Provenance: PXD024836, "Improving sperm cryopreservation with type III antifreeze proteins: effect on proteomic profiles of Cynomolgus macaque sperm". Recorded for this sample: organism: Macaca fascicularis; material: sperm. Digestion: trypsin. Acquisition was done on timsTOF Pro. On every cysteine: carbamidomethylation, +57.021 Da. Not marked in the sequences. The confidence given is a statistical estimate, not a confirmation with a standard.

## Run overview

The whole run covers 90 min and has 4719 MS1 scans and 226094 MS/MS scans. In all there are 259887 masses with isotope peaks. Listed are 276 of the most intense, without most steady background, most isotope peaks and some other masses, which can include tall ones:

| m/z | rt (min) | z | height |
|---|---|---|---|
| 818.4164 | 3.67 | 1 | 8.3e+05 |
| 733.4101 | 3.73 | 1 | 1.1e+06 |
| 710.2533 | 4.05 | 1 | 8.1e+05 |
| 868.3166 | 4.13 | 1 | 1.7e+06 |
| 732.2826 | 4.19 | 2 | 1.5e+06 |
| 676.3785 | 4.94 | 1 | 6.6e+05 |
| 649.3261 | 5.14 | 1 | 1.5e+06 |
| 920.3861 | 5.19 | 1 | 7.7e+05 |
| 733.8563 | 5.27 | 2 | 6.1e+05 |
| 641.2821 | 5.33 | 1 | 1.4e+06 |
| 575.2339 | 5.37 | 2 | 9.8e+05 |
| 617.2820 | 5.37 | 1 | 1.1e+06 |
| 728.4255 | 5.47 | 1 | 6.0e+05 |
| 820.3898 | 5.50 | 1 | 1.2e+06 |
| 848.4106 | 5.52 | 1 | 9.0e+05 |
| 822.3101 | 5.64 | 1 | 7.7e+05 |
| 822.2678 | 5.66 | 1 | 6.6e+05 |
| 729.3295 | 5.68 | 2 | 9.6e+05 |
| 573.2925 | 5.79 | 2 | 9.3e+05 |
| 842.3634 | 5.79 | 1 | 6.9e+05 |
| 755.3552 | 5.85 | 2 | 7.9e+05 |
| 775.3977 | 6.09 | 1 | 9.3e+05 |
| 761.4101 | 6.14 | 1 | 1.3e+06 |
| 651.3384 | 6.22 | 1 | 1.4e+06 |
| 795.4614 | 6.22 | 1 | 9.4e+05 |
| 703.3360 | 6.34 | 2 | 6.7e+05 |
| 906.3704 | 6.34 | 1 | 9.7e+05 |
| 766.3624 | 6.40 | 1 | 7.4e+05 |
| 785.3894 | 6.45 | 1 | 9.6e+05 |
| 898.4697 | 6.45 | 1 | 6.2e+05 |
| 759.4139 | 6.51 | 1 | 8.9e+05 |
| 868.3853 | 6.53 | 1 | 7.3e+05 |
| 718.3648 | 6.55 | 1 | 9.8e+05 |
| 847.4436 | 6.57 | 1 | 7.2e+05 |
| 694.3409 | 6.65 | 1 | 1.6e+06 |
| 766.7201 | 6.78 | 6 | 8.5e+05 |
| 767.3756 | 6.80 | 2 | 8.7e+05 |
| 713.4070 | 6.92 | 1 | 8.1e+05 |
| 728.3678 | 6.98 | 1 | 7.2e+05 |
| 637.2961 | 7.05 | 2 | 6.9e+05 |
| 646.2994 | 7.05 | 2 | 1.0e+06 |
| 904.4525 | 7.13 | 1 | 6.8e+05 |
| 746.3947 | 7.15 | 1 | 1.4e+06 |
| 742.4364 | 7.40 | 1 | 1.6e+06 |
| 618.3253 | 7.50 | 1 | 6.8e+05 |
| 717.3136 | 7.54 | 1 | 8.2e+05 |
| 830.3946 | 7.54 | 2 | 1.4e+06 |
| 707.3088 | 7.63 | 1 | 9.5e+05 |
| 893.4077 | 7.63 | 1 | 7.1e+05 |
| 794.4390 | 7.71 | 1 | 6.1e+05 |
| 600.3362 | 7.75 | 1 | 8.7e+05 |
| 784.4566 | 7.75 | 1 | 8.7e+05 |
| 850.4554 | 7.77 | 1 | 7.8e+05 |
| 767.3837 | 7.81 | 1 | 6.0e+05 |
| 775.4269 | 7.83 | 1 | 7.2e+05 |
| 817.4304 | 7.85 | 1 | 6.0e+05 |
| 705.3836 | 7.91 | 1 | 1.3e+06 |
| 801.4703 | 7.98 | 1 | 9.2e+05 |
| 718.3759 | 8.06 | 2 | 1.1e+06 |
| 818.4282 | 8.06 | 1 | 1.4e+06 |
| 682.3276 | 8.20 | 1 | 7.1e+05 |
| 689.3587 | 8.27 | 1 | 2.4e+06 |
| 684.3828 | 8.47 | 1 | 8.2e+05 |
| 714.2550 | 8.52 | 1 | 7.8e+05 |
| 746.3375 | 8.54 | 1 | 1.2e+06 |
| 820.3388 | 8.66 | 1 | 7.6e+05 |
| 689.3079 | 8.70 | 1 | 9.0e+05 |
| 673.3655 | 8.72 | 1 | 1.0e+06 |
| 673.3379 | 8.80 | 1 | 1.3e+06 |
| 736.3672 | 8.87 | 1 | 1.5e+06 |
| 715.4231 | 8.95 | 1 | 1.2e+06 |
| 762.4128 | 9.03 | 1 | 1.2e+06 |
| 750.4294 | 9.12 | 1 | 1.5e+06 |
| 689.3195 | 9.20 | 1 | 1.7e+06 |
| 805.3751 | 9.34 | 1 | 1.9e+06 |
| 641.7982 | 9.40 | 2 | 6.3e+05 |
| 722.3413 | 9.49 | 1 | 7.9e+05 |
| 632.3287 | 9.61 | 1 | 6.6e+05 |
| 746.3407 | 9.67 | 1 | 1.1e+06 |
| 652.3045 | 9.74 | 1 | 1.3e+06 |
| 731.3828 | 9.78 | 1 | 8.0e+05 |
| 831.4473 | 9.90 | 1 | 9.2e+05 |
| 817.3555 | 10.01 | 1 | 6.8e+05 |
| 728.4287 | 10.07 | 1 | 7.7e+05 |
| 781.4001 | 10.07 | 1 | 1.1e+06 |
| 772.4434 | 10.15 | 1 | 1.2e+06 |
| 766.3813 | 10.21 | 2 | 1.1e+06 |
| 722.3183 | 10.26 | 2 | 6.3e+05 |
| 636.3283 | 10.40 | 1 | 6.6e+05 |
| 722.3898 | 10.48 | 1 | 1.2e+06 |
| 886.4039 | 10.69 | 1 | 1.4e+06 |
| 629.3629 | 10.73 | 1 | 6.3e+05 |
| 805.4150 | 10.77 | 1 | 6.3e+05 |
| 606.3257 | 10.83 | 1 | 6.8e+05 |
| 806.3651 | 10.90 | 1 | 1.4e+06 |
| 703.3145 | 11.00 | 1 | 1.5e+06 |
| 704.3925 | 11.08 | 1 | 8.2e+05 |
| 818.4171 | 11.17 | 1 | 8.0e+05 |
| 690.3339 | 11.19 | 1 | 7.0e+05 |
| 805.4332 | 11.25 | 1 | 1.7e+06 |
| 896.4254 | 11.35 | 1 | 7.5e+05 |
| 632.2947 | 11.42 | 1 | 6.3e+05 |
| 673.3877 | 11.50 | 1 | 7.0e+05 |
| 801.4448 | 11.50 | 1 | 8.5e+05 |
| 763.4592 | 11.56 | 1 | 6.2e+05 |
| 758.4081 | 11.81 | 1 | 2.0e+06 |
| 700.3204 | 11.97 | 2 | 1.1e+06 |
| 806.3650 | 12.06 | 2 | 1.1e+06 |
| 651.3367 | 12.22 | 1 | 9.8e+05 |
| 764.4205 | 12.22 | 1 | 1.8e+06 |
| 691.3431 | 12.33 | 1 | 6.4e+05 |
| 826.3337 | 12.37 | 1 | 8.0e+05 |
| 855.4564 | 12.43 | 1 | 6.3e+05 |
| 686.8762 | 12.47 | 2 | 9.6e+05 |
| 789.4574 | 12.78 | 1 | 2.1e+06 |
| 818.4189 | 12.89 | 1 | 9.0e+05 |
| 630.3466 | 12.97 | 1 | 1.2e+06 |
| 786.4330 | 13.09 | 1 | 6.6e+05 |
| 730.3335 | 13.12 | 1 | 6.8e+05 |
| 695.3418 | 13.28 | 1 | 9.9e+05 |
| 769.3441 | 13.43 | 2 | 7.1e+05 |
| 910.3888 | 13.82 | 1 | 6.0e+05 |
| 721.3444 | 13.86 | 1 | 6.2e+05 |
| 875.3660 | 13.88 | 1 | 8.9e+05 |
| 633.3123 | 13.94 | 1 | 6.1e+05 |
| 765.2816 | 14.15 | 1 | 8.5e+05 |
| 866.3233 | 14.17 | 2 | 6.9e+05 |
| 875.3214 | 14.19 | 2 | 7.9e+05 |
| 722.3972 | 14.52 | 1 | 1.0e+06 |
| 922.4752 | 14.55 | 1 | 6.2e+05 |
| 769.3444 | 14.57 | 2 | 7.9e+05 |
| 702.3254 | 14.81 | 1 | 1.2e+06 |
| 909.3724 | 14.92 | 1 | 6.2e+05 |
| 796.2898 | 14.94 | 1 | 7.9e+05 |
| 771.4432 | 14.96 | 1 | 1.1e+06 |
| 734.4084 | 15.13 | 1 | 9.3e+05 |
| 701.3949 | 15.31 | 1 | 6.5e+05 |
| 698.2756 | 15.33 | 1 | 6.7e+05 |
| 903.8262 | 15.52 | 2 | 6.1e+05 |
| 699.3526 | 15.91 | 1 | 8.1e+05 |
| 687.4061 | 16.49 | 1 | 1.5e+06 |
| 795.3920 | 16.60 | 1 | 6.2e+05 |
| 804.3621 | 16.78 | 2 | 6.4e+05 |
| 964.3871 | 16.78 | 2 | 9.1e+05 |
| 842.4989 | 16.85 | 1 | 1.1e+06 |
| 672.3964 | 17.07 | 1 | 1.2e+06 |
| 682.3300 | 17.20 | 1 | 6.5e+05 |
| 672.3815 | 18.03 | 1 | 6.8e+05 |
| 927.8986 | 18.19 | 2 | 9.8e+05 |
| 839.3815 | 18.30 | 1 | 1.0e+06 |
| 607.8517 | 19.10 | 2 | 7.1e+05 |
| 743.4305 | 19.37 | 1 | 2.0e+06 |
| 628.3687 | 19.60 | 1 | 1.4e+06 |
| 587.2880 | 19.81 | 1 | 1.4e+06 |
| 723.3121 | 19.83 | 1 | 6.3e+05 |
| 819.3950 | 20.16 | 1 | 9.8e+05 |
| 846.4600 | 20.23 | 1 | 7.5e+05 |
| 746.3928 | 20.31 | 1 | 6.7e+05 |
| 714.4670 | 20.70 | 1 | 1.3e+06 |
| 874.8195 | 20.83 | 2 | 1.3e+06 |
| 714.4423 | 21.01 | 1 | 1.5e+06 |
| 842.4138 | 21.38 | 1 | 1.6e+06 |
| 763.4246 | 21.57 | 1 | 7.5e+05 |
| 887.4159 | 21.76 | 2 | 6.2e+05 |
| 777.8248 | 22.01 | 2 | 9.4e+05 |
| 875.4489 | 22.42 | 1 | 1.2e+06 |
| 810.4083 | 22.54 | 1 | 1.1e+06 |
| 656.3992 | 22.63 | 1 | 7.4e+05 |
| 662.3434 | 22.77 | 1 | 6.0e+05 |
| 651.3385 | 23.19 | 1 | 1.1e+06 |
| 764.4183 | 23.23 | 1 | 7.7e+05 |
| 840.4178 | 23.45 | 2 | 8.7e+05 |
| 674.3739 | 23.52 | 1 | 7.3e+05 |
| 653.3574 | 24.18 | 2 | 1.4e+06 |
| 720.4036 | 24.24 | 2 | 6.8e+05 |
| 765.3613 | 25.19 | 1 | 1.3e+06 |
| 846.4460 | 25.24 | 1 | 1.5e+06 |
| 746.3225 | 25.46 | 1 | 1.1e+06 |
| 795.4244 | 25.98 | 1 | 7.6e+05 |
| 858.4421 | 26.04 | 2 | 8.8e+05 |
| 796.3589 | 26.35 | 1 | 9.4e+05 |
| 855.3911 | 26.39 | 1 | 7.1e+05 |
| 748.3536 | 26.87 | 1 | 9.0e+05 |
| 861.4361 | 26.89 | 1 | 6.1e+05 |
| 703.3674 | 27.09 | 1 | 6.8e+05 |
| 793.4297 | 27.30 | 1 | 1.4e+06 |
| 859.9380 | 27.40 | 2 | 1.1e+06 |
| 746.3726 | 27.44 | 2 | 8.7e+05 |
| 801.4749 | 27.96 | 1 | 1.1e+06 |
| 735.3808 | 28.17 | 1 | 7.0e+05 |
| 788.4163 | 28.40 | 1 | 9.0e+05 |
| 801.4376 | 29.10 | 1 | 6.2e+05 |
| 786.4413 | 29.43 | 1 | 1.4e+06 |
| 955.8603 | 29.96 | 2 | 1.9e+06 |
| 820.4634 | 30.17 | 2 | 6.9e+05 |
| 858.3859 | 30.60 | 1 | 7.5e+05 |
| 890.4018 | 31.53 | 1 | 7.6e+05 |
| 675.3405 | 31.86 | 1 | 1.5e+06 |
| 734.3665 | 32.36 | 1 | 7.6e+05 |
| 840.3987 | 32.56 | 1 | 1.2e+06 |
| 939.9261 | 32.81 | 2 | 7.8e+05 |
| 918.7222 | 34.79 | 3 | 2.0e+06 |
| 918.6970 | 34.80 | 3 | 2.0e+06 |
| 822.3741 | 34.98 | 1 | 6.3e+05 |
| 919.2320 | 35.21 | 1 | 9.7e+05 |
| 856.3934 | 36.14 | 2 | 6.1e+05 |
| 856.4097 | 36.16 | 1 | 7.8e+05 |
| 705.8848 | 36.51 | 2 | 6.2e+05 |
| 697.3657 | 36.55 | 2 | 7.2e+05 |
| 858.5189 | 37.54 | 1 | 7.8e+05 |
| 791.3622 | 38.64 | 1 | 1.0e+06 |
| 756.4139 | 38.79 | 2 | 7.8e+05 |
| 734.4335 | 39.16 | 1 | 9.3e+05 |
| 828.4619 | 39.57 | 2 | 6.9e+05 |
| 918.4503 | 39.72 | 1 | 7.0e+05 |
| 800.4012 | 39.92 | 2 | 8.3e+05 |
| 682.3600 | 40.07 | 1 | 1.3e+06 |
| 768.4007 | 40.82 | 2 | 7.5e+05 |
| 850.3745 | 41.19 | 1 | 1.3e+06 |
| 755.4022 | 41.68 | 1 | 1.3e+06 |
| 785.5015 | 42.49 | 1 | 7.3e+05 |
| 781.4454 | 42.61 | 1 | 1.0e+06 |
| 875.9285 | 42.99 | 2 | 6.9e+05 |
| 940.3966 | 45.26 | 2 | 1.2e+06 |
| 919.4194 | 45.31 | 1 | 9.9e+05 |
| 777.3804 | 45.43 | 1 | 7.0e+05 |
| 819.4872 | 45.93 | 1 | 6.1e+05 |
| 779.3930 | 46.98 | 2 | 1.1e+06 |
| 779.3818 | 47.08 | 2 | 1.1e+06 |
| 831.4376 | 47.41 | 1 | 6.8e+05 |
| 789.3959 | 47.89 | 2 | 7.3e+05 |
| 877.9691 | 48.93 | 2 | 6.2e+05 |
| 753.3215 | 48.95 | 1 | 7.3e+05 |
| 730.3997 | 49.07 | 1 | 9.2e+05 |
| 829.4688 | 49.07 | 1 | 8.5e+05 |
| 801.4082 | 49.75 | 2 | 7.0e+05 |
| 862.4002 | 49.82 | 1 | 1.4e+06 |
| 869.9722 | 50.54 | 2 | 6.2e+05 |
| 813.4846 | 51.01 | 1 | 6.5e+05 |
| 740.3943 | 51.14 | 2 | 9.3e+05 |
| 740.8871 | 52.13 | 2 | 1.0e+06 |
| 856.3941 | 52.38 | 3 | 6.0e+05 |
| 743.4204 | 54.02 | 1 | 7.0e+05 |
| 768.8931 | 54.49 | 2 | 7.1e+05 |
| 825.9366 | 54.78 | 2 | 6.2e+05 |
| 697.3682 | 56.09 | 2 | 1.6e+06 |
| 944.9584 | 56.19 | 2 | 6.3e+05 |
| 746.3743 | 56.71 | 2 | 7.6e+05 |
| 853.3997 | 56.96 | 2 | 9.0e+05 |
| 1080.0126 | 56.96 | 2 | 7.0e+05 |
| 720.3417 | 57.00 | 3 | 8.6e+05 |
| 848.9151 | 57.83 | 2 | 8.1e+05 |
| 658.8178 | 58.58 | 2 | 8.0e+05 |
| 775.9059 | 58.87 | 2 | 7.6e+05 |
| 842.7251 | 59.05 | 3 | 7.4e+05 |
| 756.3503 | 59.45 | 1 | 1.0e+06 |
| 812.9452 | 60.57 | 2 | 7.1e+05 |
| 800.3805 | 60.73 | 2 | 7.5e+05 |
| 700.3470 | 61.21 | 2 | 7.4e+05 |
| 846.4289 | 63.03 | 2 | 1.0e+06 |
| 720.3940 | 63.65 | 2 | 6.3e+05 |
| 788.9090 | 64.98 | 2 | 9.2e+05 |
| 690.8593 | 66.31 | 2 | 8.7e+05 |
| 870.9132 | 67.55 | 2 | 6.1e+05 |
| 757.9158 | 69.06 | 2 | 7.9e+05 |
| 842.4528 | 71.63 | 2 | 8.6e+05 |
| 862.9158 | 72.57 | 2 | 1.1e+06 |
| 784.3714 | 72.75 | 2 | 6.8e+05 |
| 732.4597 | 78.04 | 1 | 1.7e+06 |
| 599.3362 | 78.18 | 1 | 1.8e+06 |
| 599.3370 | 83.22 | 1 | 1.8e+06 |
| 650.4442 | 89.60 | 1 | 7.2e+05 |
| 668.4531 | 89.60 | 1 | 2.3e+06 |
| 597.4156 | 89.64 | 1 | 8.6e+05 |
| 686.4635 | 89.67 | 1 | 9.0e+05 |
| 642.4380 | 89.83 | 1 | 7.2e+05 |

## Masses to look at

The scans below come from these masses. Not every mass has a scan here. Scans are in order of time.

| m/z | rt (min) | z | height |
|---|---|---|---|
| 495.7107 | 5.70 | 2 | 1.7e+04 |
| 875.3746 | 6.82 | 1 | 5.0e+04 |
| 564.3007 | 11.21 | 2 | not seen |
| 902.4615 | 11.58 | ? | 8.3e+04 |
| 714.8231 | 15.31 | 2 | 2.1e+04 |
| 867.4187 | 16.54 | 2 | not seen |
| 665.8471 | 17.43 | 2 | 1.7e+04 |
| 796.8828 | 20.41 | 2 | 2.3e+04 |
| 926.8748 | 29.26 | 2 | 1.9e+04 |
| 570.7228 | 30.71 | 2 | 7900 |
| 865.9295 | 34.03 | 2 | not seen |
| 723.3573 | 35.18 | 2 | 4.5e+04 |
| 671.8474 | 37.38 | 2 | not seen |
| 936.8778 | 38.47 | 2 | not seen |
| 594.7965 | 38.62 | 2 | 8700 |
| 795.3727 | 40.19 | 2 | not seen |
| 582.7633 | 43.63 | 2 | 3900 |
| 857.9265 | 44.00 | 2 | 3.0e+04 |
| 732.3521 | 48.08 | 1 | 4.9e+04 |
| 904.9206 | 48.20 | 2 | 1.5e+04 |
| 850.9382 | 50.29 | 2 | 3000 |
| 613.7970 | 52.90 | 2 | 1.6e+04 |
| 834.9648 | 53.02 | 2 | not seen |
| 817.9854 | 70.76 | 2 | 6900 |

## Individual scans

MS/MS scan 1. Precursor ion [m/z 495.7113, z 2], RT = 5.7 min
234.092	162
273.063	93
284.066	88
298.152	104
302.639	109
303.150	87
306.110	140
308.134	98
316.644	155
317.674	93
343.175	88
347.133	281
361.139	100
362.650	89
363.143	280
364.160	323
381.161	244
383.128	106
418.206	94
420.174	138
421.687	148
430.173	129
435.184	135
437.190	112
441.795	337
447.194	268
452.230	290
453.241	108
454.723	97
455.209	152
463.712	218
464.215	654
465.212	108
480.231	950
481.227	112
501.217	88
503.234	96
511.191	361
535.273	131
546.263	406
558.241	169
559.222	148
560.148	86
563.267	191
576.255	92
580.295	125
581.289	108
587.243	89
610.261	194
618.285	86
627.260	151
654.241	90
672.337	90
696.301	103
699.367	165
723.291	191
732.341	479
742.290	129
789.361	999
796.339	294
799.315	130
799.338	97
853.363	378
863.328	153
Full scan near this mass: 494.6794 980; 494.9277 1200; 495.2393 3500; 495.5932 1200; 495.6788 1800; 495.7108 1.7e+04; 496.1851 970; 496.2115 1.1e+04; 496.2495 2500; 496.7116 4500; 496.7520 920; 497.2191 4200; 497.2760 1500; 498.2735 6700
Sequences that fit:
  HGWVM[Oxidation]CGK [confident]
Fragment assignments:
364.160: y3 +CGK
511.191: y4 +M[Oxidation]
610.261: y5 +V
796.339: y6 +W
853.363: y7 +G
381.161: b3 +HGW
480.231: b4 +V
627.260: b5 +M[Oxidation]
347.133: y3-NH3
447.194: y4-CH4SO
546.263: y5-CH4SO
732.341: y6-CH4SO
789.361: y7-CH4SO
563.267: b5-CH4SO
723.291: b6-CH4SO
463.712: parent-CH4SO++

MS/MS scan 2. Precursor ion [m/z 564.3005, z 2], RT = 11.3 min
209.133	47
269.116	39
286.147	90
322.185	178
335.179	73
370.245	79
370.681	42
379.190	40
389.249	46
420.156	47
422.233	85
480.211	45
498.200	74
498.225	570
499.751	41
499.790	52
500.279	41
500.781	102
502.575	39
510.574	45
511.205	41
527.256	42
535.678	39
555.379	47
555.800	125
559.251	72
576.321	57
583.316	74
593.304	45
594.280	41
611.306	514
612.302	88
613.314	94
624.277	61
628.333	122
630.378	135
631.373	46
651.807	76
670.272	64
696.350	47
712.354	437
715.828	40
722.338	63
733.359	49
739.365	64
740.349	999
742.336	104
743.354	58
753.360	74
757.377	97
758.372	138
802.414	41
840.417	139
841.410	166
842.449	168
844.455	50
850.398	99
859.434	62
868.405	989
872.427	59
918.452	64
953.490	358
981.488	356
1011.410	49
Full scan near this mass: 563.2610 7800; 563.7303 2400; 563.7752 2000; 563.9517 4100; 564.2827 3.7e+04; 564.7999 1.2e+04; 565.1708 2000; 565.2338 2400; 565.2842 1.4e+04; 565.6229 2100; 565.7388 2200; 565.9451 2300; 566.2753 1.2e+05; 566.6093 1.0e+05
Sequences that fit:
  ERPDLEQLK [confident]
Fragment assignments:
630.378: y5
842.449: y7 +PD
286.147: b2 +ER
498.225: b4 +PD
611.306: b5 +L
740.349: b6 +E
370.681: b6++
868.405: b7 +Q
981.488: b8 +L
480.211: b4-H2O
593.304: b5-H2O
594.280: b5-NH3
722.338: b6-H2O
850.398: b7-H2O
583.316: a5
712.354: a6
953.490: a8
696.350: int. PDLEQL

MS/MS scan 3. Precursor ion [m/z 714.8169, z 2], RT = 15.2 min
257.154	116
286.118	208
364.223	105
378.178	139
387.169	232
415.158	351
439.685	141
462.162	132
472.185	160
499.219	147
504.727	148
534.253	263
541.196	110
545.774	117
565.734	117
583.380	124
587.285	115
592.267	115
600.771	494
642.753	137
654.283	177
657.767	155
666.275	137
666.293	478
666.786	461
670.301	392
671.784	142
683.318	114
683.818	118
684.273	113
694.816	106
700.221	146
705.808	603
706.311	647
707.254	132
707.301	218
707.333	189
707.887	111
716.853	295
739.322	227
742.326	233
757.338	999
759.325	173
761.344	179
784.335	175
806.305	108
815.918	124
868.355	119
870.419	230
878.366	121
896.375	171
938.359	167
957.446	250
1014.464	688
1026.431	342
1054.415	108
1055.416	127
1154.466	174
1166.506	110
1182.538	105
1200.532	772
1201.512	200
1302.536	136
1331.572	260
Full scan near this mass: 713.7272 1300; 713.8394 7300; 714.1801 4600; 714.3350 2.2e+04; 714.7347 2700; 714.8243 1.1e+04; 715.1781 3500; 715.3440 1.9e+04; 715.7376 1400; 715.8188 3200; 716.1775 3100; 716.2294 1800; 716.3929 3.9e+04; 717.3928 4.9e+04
Sequences that fit:
  PMGEGSISHEEQK [confident]
Fragment assignments:
670.301: y5
757.338: y6 +S
870.419: y7 +I
957.446: y8 +S
1014.464: y9 +G
1200.532: y11 +GE
600.771: y11++
1331.572: y12 +M
666.293: y12++
286.118: b3 +PMG
415.158: b4 +E
472.185: b5 +G
759.325: b8 +SIS
896.375: b9 +H
1154.466: b11 +EE
739.322: y6-H2O
541.196: b6-H2O
654.283: b7-H2O
878.366: b9-H2O
439.685: b9-H2O++
705.808: parent-H2O++
706.311: parent-NH3++

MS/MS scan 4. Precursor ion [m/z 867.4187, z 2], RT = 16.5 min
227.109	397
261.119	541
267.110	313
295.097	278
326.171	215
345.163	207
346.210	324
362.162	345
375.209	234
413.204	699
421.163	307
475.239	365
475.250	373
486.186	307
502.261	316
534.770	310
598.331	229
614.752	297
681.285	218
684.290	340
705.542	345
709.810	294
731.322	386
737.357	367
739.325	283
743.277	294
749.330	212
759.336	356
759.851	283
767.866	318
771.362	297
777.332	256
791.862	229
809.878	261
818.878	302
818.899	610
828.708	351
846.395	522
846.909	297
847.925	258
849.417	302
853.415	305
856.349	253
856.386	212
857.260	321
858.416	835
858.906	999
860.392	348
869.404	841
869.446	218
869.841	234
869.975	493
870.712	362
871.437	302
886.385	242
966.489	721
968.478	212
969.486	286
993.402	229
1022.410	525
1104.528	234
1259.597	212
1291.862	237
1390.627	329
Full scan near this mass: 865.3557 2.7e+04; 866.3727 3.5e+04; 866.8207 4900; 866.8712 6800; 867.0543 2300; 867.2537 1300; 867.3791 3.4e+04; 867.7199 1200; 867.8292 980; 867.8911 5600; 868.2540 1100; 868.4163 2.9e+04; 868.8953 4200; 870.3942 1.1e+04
Sequences that fit:
  PYLQEHSIQYEQAK [confident]
Fragment assignments:
346.210: y3 +QAK
475.250: y4 +E
966.489: y8
737.357: y12++
818.899: y13++ +Y
261.119: b2 +PY
502.261: b4 +LQ
968.478: b8
1259.597: b10 +QY
749.330: y6-NH3
475.239: y8-NH3++
809.878: y13-H2O++
858.416: parent-H2O++
858.906: parent-NH3++

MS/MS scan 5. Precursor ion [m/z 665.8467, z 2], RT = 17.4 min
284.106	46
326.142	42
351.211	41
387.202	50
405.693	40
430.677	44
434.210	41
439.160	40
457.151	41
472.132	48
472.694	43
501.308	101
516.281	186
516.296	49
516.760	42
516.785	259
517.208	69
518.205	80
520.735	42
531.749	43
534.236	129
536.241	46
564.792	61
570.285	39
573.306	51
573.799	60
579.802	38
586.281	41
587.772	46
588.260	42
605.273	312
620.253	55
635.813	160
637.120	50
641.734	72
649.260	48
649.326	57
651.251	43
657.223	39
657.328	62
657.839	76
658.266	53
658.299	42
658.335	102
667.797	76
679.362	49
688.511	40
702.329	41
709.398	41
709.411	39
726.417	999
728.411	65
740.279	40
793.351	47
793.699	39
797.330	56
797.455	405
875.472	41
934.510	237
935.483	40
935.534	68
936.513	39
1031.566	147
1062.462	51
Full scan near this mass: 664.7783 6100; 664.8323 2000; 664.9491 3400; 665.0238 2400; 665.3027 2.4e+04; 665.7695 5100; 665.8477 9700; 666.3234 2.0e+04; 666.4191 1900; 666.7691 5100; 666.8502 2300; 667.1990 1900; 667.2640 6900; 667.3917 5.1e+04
Sequences that fit:
  ANNPHAPQNIVR [confident]
Fragment assignments:
501.308: y4
726.417: y6 +PQ
797.455: y7 +A
934.510: y8 +H
1031.566: y9 +P
516.281: y9++
573.306: y10++ +N
534.236: b5
605.273: b6 +A
702.329: b7 +P
709.398: y6-NH3
564.792: y10-NH3++
517.208: b5-NH3
570.285: b11-NH3++
657.328: parent-NH3++
326.142: int. NNP
434.210: int. HAPQ

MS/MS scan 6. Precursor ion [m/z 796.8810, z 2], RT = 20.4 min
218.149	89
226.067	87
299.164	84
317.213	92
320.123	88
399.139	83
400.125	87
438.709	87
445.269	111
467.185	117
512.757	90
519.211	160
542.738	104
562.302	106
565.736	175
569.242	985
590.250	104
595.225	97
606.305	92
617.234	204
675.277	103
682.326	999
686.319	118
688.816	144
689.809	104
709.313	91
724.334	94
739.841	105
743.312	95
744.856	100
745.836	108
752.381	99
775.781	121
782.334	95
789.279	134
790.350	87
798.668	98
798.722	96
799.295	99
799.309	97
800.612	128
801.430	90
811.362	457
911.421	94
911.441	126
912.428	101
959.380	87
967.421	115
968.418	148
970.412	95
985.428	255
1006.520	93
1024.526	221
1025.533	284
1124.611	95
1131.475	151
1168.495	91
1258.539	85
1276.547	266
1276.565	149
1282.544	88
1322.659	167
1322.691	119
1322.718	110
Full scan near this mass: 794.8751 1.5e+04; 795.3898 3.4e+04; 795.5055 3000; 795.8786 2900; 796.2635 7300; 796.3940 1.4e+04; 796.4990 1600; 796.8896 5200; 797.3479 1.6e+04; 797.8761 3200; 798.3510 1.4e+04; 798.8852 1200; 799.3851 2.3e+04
Sequences that fit: no peptide assigned

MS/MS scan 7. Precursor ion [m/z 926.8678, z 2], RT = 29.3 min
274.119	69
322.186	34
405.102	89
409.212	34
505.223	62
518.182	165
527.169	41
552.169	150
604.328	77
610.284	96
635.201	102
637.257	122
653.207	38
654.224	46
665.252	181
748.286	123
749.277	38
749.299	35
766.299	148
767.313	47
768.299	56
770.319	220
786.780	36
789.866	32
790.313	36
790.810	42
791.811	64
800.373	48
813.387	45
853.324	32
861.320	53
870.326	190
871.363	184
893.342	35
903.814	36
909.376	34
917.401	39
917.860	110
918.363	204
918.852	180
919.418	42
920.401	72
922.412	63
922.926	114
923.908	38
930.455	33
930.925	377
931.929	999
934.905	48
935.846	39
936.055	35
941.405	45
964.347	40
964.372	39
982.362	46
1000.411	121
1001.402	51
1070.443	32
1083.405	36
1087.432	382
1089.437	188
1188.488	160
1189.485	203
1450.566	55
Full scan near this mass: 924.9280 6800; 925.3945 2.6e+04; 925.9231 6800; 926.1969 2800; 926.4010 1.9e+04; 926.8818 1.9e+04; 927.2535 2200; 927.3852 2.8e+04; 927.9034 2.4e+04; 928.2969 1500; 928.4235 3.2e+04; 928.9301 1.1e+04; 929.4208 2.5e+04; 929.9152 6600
Sequences that fit:
  ICEDFTSETCNSSFR [confident]
Fragment assignments:
322.186: y2 +FR
409.212: y3 +S
610.284: y5 +NS
770.319: y6 +C
871.363: y7 +T
1000.411: y8 +E
1087.432: y9 +S
1188.488: y10 +T
1450.566: y12 +DF
790.313: y13++ +E
870.326: y14++ +C
274.119: b2 +IC
518.182: b4 +ED
665.252: b5 +F
766.299: b6 +T
853.324: b7 +S
982.362: b8 +E
1083.405: b9 +T
861.320: y14-H2O++
748.286: b6-H2O
964.372: b8-H2O
637.257: a5
917.860: parent-H2O++
918.363: parent-NH3++
405.102: int. CED
552.169: int. CEDF
790.810: y13++ iso1
1189.485: y10 iso1

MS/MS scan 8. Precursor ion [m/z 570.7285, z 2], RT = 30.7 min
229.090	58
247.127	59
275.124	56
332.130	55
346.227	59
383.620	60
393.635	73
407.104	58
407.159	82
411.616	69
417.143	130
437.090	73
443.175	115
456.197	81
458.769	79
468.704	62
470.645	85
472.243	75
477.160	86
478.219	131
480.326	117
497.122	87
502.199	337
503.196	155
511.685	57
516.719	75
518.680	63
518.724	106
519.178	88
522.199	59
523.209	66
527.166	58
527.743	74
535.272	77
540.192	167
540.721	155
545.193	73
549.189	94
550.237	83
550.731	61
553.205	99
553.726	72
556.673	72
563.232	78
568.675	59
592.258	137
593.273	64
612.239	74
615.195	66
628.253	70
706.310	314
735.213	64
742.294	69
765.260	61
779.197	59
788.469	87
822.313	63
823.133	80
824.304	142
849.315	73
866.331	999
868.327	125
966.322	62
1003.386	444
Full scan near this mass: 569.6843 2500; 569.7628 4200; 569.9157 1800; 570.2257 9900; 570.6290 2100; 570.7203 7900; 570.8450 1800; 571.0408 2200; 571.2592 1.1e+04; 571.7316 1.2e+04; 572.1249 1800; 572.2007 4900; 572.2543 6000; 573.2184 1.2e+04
Sequences that fit:
  HHCNNSTDR [confident]
Fragment assignments:
478.219: y4
592.258: y5 +N
706.310: y6 +N
866.331: y7 +C
1003.386: y8 +H
502.199: y8++
275.124: b2 +HH
549.189: b4 +CN
966.322: b8
849.315: y7-NH3
417.143: b3-H2O
247.127: a2
407.159: a3
229.090: int. NN

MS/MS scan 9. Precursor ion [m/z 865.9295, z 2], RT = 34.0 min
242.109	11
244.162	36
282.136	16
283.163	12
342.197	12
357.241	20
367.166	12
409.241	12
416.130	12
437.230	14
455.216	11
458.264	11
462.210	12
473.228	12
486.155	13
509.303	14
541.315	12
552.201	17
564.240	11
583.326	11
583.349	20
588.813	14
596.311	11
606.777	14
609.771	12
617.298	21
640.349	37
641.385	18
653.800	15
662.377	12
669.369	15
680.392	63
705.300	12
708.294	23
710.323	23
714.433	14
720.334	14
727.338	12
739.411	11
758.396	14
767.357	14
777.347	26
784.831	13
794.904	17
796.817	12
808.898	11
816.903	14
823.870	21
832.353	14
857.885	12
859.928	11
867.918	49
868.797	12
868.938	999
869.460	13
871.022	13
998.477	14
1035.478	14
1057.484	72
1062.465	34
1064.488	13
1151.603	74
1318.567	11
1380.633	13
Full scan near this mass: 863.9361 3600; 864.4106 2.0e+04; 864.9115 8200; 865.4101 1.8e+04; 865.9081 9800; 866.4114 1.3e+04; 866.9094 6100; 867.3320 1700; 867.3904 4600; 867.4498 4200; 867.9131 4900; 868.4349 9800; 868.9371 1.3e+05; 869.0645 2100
Sequences that fit:
  VVILDEPTSGM[Oxidation]DPVSR [probable]
Fragment assignments:
458.264: y4
720.334: y6 +M[Oxidation]D
777.347: y7 +G
1062.465: y10 +PTS
710.323: y13++ +LDE
669.369: b6
998.477: y10-CH4SO

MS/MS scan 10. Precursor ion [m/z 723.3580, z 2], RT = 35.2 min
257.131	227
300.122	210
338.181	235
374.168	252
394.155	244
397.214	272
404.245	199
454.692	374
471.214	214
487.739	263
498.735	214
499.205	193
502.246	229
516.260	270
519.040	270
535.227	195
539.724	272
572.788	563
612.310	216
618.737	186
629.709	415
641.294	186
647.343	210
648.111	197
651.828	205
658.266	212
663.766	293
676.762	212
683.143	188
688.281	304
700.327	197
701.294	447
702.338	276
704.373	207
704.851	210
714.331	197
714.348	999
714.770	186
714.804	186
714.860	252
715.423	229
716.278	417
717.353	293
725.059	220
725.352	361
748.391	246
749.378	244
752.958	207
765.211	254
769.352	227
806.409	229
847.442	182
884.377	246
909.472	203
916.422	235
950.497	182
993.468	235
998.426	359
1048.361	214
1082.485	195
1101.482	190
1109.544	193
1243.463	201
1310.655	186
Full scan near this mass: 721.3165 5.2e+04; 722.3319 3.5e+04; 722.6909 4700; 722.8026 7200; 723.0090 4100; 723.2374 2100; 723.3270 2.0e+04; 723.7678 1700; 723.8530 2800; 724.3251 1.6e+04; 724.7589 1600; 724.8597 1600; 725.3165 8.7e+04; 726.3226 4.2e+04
Sequences that fit:
  HSLCTVTGWGLSK [possible]
Fragment assignments:
404.245: y4
647.343: y6 +GW
748.391: y7 +T
338.181: b3 +HSL
641.294: b12-H2O++
714.348: parent-H2O++
714.860: parent-NH3++

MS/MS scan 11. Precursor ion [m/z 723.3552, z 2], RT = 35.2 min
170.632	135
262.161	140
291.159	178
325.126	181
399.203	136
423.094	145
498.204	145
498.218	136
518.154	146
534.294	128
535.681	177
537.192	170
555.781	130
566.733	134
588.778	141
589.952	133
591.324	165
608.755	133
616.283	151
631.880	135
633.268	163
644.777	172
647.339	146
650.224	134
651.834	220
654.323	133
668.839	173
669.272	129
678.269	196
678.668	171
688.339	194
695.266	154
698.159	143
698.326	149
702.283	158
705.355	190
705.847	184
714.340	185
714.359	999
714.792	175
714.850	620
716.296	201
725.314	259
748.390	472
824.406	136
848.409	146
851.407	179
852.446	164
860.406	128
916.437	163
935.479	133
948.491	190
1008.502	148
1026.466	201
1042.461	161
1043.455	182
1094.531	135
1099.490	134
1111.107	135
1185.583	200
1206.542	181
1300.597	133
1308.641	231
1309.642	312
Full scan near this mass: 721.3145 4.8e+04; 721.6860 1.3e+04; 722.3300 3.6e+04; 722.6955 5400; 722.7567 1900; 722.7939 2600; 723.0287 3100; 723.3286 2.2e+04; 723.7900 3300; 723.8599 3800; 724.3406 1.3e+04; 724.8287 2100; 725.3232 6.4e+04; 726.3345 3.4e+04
Sequences that fit:
  HSLCTVTGWGLSK [possible]
Fragment assignments:
647.339: y6
748.390: y7 +T
948.491: y9 +TV
1308.641: y12 +SLC
498.218: b4
698.326: b6 +TV
1042.461: b9 +TGW
1099.490: b10 +G
714.359: parent-H2O++
714.850: parent-NH3++
1043.455: b9 iso1
1309.642: y12 iso1

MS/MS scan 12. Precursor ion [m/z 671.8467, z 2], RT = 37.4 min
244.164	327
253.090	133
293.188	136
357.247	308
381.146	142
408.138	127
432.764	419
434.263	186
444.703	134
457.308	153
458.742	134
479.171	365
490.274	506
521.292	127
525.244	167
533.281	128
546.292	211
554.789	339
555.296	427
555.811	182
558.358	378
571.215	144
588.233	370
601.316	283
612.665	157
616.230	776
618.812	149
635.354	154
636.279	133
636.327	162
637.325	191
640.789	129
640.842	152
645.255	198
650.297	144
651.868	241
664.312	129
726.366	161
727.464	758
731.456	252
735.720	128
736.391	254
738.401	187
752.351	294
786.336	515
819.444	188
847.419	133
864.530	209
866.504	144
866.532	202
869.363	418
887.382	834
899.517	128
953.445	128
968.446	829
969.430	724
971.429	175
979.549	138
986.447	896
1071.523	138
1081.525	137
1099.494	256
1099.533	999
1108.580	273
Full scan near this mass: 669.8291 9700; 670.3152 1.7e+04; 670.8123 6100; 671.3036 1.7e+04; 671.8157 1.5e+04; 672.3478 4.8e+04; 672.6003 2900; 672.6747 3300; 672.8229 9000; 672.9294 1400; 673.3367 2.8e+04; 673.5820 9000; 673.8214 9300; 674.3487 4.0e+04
Sequences that fit:
  AYEDHGITVLPK [confident]
Fragment assignments:
244.164: y2 +PK
357.247: y3 +L
727.464: y7
864.530: y8 +H
432.764: y8++
979.549: y9 +D
490.274: y9++
1108.580: y10 +E
636.327: y11++ +Y
479.171: b4
616.230: b5 +H
786.336: b7 +GI
887.382: b8 +T
986.447: b9 +V
1099.533: b10 +L
546.292: y10-NH3++
869.363: b8-H2O
968.446: b9-H2O
1081.525: b10-H2O
588.233: a5
253.090: int. DH
408.138: int. YED

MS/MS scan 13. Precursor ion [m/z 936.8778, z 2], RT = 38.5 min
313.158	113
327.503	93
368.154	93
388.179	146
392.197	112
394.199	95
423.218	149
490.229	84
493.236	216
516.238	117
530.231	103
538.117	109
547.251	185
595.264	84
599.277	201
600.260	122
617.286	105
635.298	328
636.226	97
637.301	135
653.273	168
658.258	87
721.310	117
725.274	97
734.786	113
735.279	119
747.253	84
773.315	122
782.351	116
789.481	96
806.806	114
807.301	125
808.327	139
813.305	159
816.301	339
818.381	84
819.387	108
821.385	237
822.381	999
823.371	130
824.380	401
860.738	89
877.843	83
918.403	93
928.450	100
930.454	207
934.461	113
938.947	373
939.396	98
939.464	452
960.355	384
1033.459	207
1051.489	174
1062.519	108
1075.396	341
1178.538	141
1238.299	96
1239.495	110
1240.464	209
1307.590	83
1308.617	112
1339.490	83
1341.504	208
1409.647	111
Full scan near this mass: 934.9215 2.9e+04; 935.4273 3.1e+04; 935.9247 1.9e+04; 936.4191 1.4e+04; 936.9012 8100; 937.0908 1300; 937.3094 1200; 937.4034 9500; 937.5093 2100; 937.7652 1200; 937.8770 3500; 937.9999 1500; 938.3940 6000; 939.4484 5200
Sequences that fit:
  ELYQTYDFCCTNMK [confident]
Fragment assignments:
392.197: y3 +NMK
493.236: y4 +T
653.273: y5 +C
813.305: y6 +C
960.355: y7 +F
1075.396: y8 +D
1339.490: y10 +TY
635.298: b5
725.274: y11-H2O++
806.806: y12-H2O++
807.301: y12-NH3++
388.179: b3-H2O
516.238: b4-H2O
617.286: b5-H2O

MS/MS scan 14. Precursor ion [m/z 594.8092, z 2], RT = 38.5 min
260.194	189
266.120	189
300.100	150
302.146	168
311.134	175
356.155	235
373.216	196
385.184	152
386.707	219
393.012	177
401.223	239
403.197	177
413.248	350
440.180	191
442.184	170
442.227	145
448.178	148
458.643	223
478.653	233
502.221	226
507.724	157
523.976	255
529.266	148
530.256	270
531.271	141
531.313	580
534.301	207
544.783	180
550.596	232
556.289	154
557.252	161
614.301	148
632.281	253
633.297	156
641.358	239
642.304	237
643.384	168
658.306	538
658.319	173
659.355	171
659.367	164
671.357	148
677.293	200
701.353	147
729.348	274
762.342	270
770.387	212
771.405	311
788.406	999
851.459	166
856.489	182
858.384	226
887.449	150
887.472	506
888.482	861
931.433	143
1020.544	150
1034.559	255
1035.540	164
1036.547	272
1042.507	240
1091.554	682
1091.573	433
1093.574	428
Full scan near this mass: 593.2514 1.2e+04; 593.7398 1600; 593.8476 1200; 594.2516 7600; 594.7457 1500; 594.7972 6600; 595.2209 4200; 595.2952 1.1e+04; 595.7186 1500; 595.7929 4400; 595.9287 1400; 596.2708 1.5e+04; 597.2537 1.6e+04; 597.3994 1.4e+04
Sequences that fit:
  PGFVEQAEALK [confident]
Fragment assignments:
260.194: y2 +LK
531.313: y5 +AEA
659.367: y6 +Q
788.406: y7 +E
887.472: y8 +V
1034.559: y9 +F
1091.573: y10 +G
302.146: b3 +PGF
401.223: b4 +V
530.256: b5 +E
658.319: b6 +Q
729.348: b7 +A
858.384: b8 +E
1042.507: b10 +AL
641.358: y6-H2O
770.387: y7-H2O
701.353: a7

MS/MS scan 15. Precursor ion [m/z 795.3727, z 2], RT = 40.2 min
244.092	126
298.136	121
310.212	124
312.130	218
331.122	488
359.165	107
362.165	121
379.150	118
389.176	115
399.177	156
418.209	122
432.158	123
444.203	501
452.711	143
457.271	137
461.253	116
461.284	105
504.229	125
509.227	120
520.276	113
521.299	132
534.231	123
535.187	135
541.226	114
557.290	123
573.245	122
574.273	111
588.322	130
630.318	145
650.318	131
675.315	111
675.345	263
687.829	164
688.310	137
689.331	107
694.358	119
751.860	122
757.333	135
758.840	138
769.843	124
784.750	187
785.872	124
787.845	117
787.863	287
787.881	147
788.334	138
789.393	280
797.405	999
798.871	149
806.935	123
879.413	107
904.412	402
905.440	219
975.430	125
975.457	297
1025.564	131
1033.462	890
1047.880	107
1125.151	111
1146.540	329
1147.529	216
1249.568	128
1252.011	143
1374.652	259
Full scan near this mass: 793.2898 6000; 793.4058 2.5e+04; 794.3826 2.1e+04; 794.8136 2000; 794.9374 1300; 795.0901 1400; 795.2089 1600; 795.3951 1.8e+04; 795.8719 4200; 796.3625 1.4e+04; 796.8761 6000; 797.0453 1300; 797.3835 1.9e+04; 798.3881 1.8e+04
Sequences that fit:
  SQDLLEDNSHLYR [confident]
Fragment assignments:
588.322: y4
675.345: y5 +S
789.393: y6 +N
904.412: y7 +D
452.711: y7++
1033.462: y8 +E
1146.540: y9 +L
630.318: y10++ +L
1374.652: y11 +D
687.829: y11++
751.860: y12++ +Q
331.122: b3 +SQD
444.203: b4 +L
557.290: b5 +L

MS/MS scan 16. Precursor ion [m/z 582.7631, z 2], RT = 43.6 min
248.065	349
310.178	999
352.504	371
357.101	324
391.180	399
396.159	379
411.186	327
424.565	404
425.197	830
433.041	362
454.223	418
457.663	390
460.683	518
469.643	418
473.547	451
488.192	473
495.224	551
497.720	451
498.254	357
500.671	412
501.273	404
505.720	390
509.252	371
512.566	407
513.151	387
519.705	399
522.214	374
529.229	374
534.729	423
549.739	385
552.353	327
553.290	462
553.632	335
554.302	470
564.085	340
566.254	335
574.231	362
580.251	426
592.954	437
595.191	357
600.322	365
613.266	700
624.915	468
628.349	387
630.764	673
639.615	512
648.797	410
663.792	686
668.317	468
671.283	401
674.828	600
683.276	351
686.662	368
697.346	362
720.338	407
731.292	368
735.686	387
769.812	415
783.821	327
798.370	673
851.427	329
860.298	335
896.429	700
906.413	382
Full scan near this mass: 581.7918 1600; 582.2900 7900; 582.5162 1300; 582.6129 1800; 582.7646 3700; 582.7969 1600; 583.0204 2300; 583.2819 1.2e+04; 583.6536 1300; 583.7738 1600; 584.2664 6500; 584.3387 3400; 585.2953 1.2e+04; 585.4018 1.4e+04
Sequences that fit: unassigned

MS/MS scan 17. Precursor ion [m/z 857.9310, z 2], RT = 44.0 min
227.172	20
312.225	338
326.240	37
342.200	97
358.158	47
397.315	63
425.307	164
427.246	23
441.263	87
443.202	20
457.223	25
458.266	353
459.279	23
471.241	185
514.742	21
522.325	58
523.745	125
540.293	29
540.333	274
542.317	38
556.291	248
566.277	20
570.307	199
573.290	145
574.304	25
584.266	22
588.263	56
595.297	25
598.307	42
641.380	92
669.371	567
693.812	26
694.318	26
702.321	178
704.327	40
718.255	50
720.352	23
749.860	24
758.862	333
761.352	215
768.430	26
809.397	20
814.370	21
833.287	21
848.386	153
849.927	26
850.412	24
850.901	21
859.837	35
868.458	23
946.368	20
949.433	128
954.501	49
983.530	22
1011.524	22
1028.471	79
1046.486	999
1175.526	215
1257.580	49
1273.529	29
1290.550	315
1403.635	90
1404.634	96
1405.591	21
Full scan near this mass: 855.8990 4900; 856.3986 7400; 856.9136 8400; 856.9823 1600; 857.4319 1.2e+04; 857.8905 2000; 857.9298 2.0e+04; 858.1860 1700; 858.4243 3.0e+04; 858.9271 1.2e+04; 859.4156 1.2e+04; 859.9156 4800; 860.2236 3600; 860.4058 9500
Against scan 9, this peptide measures about 16.00 Da lighter. Shared peaks include that scan's b6 and y4. Shifted by that mass, divided by the ion's charge: scan 9's y6 to 704.327, y7 to 761.352, y10 to 1046.486, y13++ to 702.321.
Sequences that fit:
  VVILDEPTSGMDPVSR [confident]
Fragment assignments:
458.266: y4
573.290: y5 +D
704.327: y6 +M
761.352: y7 +G
848.386: y8 +S
949.433: y9 +T
1046.486: y10 +P
523.745: y10++
1175.526: y11 +E
588.263: y11++
1290.550: y12 +D
1403.635: y13 +L
702.321: y13++
758.862: y14++ +I
312.225: b3 +VVI
425.307: b4 +L
540.333: b5 +D
669.371: b6 +E
954.501: b9 +PTS
1011.524: b10 +G
1257.580: b12 +MD
1028.471: y10-H2O
514.742: y10-H2O++
1273.529: y12-NH3
693.812: y13-NH3++
749.860: y14-H2O++
522.325: b5-H2O
397.315: a4
641.380: a6
983.530: a10
227.172: int. IL
326.240: int. VIL
342.200: int. ILD
358.158: int. LDE
441.263: int. VILD
471.241: int. ILDE
694.318: y13-NH3++ iso1
1404.634: y13 iso1

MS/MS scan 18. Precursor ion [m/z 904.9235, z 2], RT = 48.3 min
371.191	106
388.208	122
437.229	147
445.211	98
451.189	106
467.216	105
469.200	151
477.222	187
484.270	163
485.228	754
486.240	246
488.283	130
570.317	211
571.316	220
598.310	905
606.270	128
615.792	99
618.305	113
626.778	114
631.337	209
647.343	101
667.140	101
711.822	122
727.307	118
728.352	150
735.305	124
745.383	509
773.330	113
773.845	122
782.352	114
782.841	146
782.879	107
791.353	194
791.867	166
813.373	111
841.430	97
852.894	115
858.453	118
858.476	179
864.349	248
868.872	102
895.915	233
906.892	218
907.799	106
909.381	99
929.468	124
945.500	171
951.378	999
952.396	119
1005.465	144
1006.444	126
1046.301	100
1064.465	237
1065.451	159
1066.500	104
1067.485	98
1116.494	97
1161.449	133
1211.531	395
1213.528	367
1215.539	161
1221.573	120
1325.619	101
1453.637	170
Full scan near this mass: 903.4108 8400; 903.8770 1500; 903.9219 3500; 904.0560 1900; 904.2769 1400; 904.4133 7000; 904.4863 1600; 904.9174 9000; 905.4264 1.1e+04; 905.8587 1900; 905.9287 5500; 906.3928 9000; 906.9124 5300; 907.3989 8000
Sequences that fit:
  NLQEIFLSEEENESK [confident]
Fragment assignments:
477.222: y4
606.270: y5 +E
735.305: y6 +E
864.349: y7 +E
951.378: y8 +S
1064.465: y9 +L
1211.531: y10 +F
1453.637: y12 +EI
791.353: y13++ +Q
485.228: b4
598.310: b5 +I
745.383: b6 +F
858.476: b7 +L
945.500: b8 +S
782.352: y13-H2O++
782.841: y13-NH3++
467.216: b4-H2O
728.352: b6-NH3
841.430: b7-NH3
570.317: a5
895.915: parent-H2O++
371.191: int. LQE
484.270: int. LQEI

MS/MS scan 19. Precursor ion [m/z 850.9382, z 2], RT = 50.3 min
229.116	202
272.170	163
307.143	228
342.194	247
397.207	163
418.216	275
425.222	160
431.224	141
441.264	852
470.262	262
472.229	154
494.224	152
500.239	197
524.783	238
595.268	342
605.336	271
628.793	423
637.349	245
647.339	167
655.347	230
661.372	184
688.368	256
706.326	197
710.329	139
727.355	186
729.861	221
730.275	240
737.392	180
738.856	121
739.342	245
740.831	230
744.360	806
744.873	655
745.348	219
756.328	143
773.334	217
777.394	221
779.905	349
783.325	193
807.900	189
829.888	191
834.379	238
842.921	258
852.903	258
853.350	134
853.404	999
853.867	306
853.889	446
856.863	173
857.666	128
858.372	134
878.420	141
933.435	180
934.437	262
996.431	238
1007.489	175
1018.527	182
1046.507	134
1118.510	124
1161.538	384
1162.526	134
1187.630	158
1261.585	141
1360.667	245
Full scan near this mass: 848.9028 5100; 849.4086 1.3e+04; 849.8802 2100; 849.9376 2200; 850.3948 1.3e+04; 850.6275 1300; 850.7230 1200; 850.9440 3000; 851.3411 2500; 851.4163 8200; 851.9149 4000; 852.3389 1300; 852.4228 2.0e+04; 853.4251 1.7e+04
Sequences that fit:
  EVIVVDLGNEYPTPR [probable]
Fragment assignments:
272.170: y2 +PR
470.262: y4 +PT
933.435: y8
1046.507: y9 +L
1161.538: y10 +D
229.116: b2 +EV
342.194: b3 +I
441.264: b4 +V
655.347: b6 +VD
744.360: y6-H2O
745.348: y6-NH3
637.349: b6-H2O

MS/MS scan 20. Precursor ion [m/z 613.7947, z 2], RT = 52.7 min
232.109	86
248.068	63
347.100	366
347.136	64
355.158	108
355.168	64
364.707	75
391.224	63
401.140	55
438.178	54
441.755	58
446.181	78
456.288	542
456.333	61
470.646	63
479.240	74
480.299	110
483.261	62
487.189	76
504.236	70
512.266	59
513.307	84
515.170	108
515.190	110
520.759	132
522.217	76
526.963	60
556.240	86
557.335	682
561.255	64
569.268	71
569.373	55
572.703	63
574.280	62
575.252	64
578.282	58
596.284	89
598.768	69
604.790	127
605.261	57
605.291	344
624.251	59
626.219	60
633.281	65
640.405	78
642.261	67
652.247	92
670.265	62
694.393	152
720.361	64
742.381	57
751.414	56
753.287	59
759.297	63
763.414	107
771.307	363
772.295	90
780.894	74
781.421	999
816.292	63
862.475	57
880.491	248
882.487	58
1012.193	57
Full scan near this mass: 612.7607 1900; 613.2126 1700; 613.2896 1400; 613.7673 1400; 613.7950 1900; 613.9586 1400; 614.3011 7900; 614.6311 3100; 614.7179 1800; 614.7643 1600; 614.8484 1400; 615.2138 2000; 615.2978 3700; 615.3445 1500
Sequences that fit:
  ADCVSHTPALR [confident]
Fragment assignments:
456.288: y4
557.335: y5 +T
694.393: y6 +H
781.421: y7 +S
391.224: y7++
880.491: y8 +V
520.759: y9++ +C
578.282: y10++ +D
347.100: b3 +ADC
670.265: b6 +VSH
771.307: b7 +T
763.414: y7-H2O
862.475: y8-H2O
569.268: y10-H2O++
515.190: b5-H2O
652.247: b6-H2O
753.287: b7-H2O
642.261: a6
604.790: parent-H2O++
605.291: parent-NH3++
347.136: int. CVS

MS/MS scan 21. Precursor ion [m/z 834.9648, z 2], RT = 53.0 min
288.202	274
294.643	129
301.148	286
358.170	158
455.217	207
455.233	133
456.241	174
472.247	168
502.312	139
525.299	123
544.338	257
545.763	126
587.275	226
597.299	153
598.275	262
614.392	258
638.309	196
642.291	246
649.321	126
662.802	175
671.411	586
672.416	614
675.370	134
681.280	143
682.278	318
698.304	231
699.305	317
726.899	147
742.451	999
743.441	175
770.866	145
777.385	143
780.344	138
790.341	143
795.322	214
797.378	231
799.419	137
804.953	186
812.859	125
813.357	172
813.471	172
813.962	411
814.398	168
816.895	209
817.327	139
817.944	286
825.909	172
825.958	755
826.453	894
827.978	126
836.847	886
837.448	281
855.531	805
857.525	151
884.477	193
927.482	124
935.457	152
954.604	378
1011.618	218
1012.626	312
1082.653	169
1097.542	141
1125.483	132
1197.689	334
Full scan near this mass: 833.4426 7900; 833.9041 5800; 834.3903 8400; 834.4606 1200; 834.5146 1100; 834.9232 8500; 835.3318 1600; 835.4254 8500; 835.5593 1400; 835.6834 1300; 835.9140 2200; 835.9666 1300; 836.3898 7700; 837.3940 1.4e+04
Sequences that fit:
  QATK[Carbamyl]DAGVIAGLNVLR [probable]
Fragment assignments:
288.202: y2 +LR
614.392: y5 +LNV
671.411: y6 +G
742.451: y7 +A
855.531: y8 +I
954.604: y9 +V
1011.618: y10 +G
1082.653: y11 +A
1197.689: y12 +D
301.148: b3 +QAT
472.247: b4 +K[Carbamyl]
587.275: b5 +D
814.398: b8 +AGV
927.482: b9 +I
726.899: y14-NH3++
455.217: b4-NH3
698.304: b7-NH3
797.378: b8-NH3
455.233: b9-H2O++
825.958: parent-H2O++
826.453: parent-NH3++
358.170: int. K[Carbamyl]DA

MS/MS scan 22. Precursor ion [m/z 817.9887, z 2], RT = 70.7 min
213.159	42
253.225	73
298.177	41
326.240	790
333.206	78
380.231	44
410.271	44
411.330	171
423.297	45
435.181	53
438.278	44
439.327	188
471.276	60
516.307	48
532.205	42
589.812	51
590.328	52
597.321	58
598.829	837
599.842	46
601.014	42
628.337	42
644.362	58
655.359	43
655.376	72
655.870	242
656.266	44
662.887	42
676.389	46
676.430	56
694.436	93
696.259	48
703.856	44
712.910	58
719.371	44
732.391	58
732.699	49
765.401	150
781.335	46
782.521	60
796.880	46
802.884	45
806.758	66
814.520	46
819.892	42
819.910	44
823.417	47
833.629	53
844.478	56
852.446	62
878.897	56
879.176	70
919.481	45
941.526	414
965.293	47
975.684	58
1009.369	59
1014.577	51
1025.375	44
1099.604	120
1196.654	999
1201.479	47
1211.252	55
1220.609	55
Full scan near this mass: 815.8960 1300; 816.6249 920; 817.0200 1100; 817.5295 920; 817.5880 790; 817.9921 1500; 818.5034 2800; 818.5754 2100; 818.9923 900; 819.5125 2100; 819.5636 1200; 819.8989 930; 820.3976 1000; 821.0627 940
Sequences that fit:
  LVLLPSAPLSQDLIR [confident]
Fragment assignments:
516.307: y4
644.362: y5 +Q
844.478: y7 +LS
941.526: y8 +P
471.276: y8++
1099.604: y10 +SA
1196.654: y11 +P
598.829: y11++
655.376: y12++ +L
213.159: b2 +LV
326.240: b3 +L
439.327: b4 +L
694.436: b7 +PSA
589.812: y11-H2O++
590.328: y11-NH3++
676.430: b7-H2O
411.330: a4

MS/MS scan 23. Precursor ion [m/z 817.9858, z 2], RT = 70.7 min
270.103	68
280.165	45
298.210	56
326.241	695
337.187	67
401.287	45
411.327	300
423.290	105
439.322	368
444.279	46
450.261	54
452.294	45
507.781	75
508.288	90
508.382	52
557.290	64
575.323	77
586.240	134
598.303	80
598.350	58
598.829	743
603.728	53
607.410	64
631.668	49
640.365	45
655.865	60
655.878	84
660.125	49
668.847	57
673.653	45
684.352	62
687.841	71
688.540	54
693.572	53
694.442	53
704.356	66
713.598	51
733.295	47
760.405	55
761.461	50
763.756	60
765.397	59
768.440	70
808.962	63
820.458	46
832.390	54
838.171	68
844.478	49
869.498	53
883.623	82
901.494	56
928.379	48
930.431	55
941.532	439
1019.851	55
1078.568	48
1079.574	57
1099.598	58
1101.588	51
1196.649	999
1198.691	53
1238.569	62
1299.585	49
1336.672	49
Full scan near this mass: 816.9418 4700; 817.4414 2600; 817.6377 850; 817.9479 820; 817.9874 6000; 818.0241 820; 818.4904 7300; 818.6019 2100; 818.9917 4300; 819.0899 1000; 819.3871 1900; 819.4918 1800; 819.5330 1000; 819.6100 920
Same precursor as scan 22 and at about the same time. Shared peaks include that scan's b3, b4, b7, y7, y8, y10, y11 and y11++.
Sequences that fit:
  LVLLPSAPLSQDLIR [confident]
Fragment assignments:
401.287: y3 +LIR
844.478: y7
941.532: y8 +P
1099.598: y10 +SA
1196.649: y11 +P
598.829: y11++
326.241: b3 +LVL
439.322: b4 +L
694.442: b7 +PSA
411.327: a4
423.290: int. VLLP

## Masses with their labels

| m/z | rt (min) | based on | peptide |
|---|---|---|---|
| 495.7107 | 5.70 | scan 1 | HGWVM[Oxidation]CGK |
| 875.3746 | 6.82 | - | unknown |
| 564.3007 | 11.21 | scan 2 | ERPDLEQLK |
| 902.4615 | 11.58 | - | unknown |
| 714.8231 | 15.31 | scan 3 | PMGEGSISHEEQK |
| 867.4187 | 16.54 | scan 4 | PYLQEHSIQYEQAK |
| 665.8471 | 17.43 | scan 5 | ANNPHAPQNIVR |
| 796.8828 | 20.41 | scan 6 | unknown |
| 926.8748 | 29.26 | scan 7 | ICEDFTSETCNSSFR |
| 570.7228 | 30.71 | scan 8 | HHCNNSTDR |
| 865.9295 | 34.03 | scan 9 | VVILDEPTSGM[Oxidation]DPVSR |
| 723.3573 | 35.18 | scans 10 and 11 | HSLCTVTGWGLSK (uncertain) |
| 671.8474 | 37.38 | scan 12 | AYEDHGITVLPK |
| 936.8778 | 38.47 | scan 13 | ELYQTYDFCCTNMK |
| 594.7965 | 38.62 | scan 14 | PGFVEQAEALK |
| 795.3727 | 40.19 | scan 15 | SQDLLEDNSHLYR |
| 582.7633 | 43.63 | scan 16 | unknown |
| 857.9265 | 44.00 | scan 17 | VVILDEPTSGMDPVSR |
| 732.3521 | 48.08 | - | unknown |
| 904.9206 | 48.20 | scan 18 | NLQEIFLSEEENESK |
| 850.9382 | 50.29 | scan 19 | EVIVVDLGNEYPTPR |
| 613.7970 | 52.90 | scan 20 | ADCVSHTPALR |
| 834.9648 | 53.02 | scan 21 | QATK[Carbamyl]DAGVIAGLNVLR |
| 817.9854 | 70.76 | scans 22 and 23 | LVLLPSAPLSQDLIR |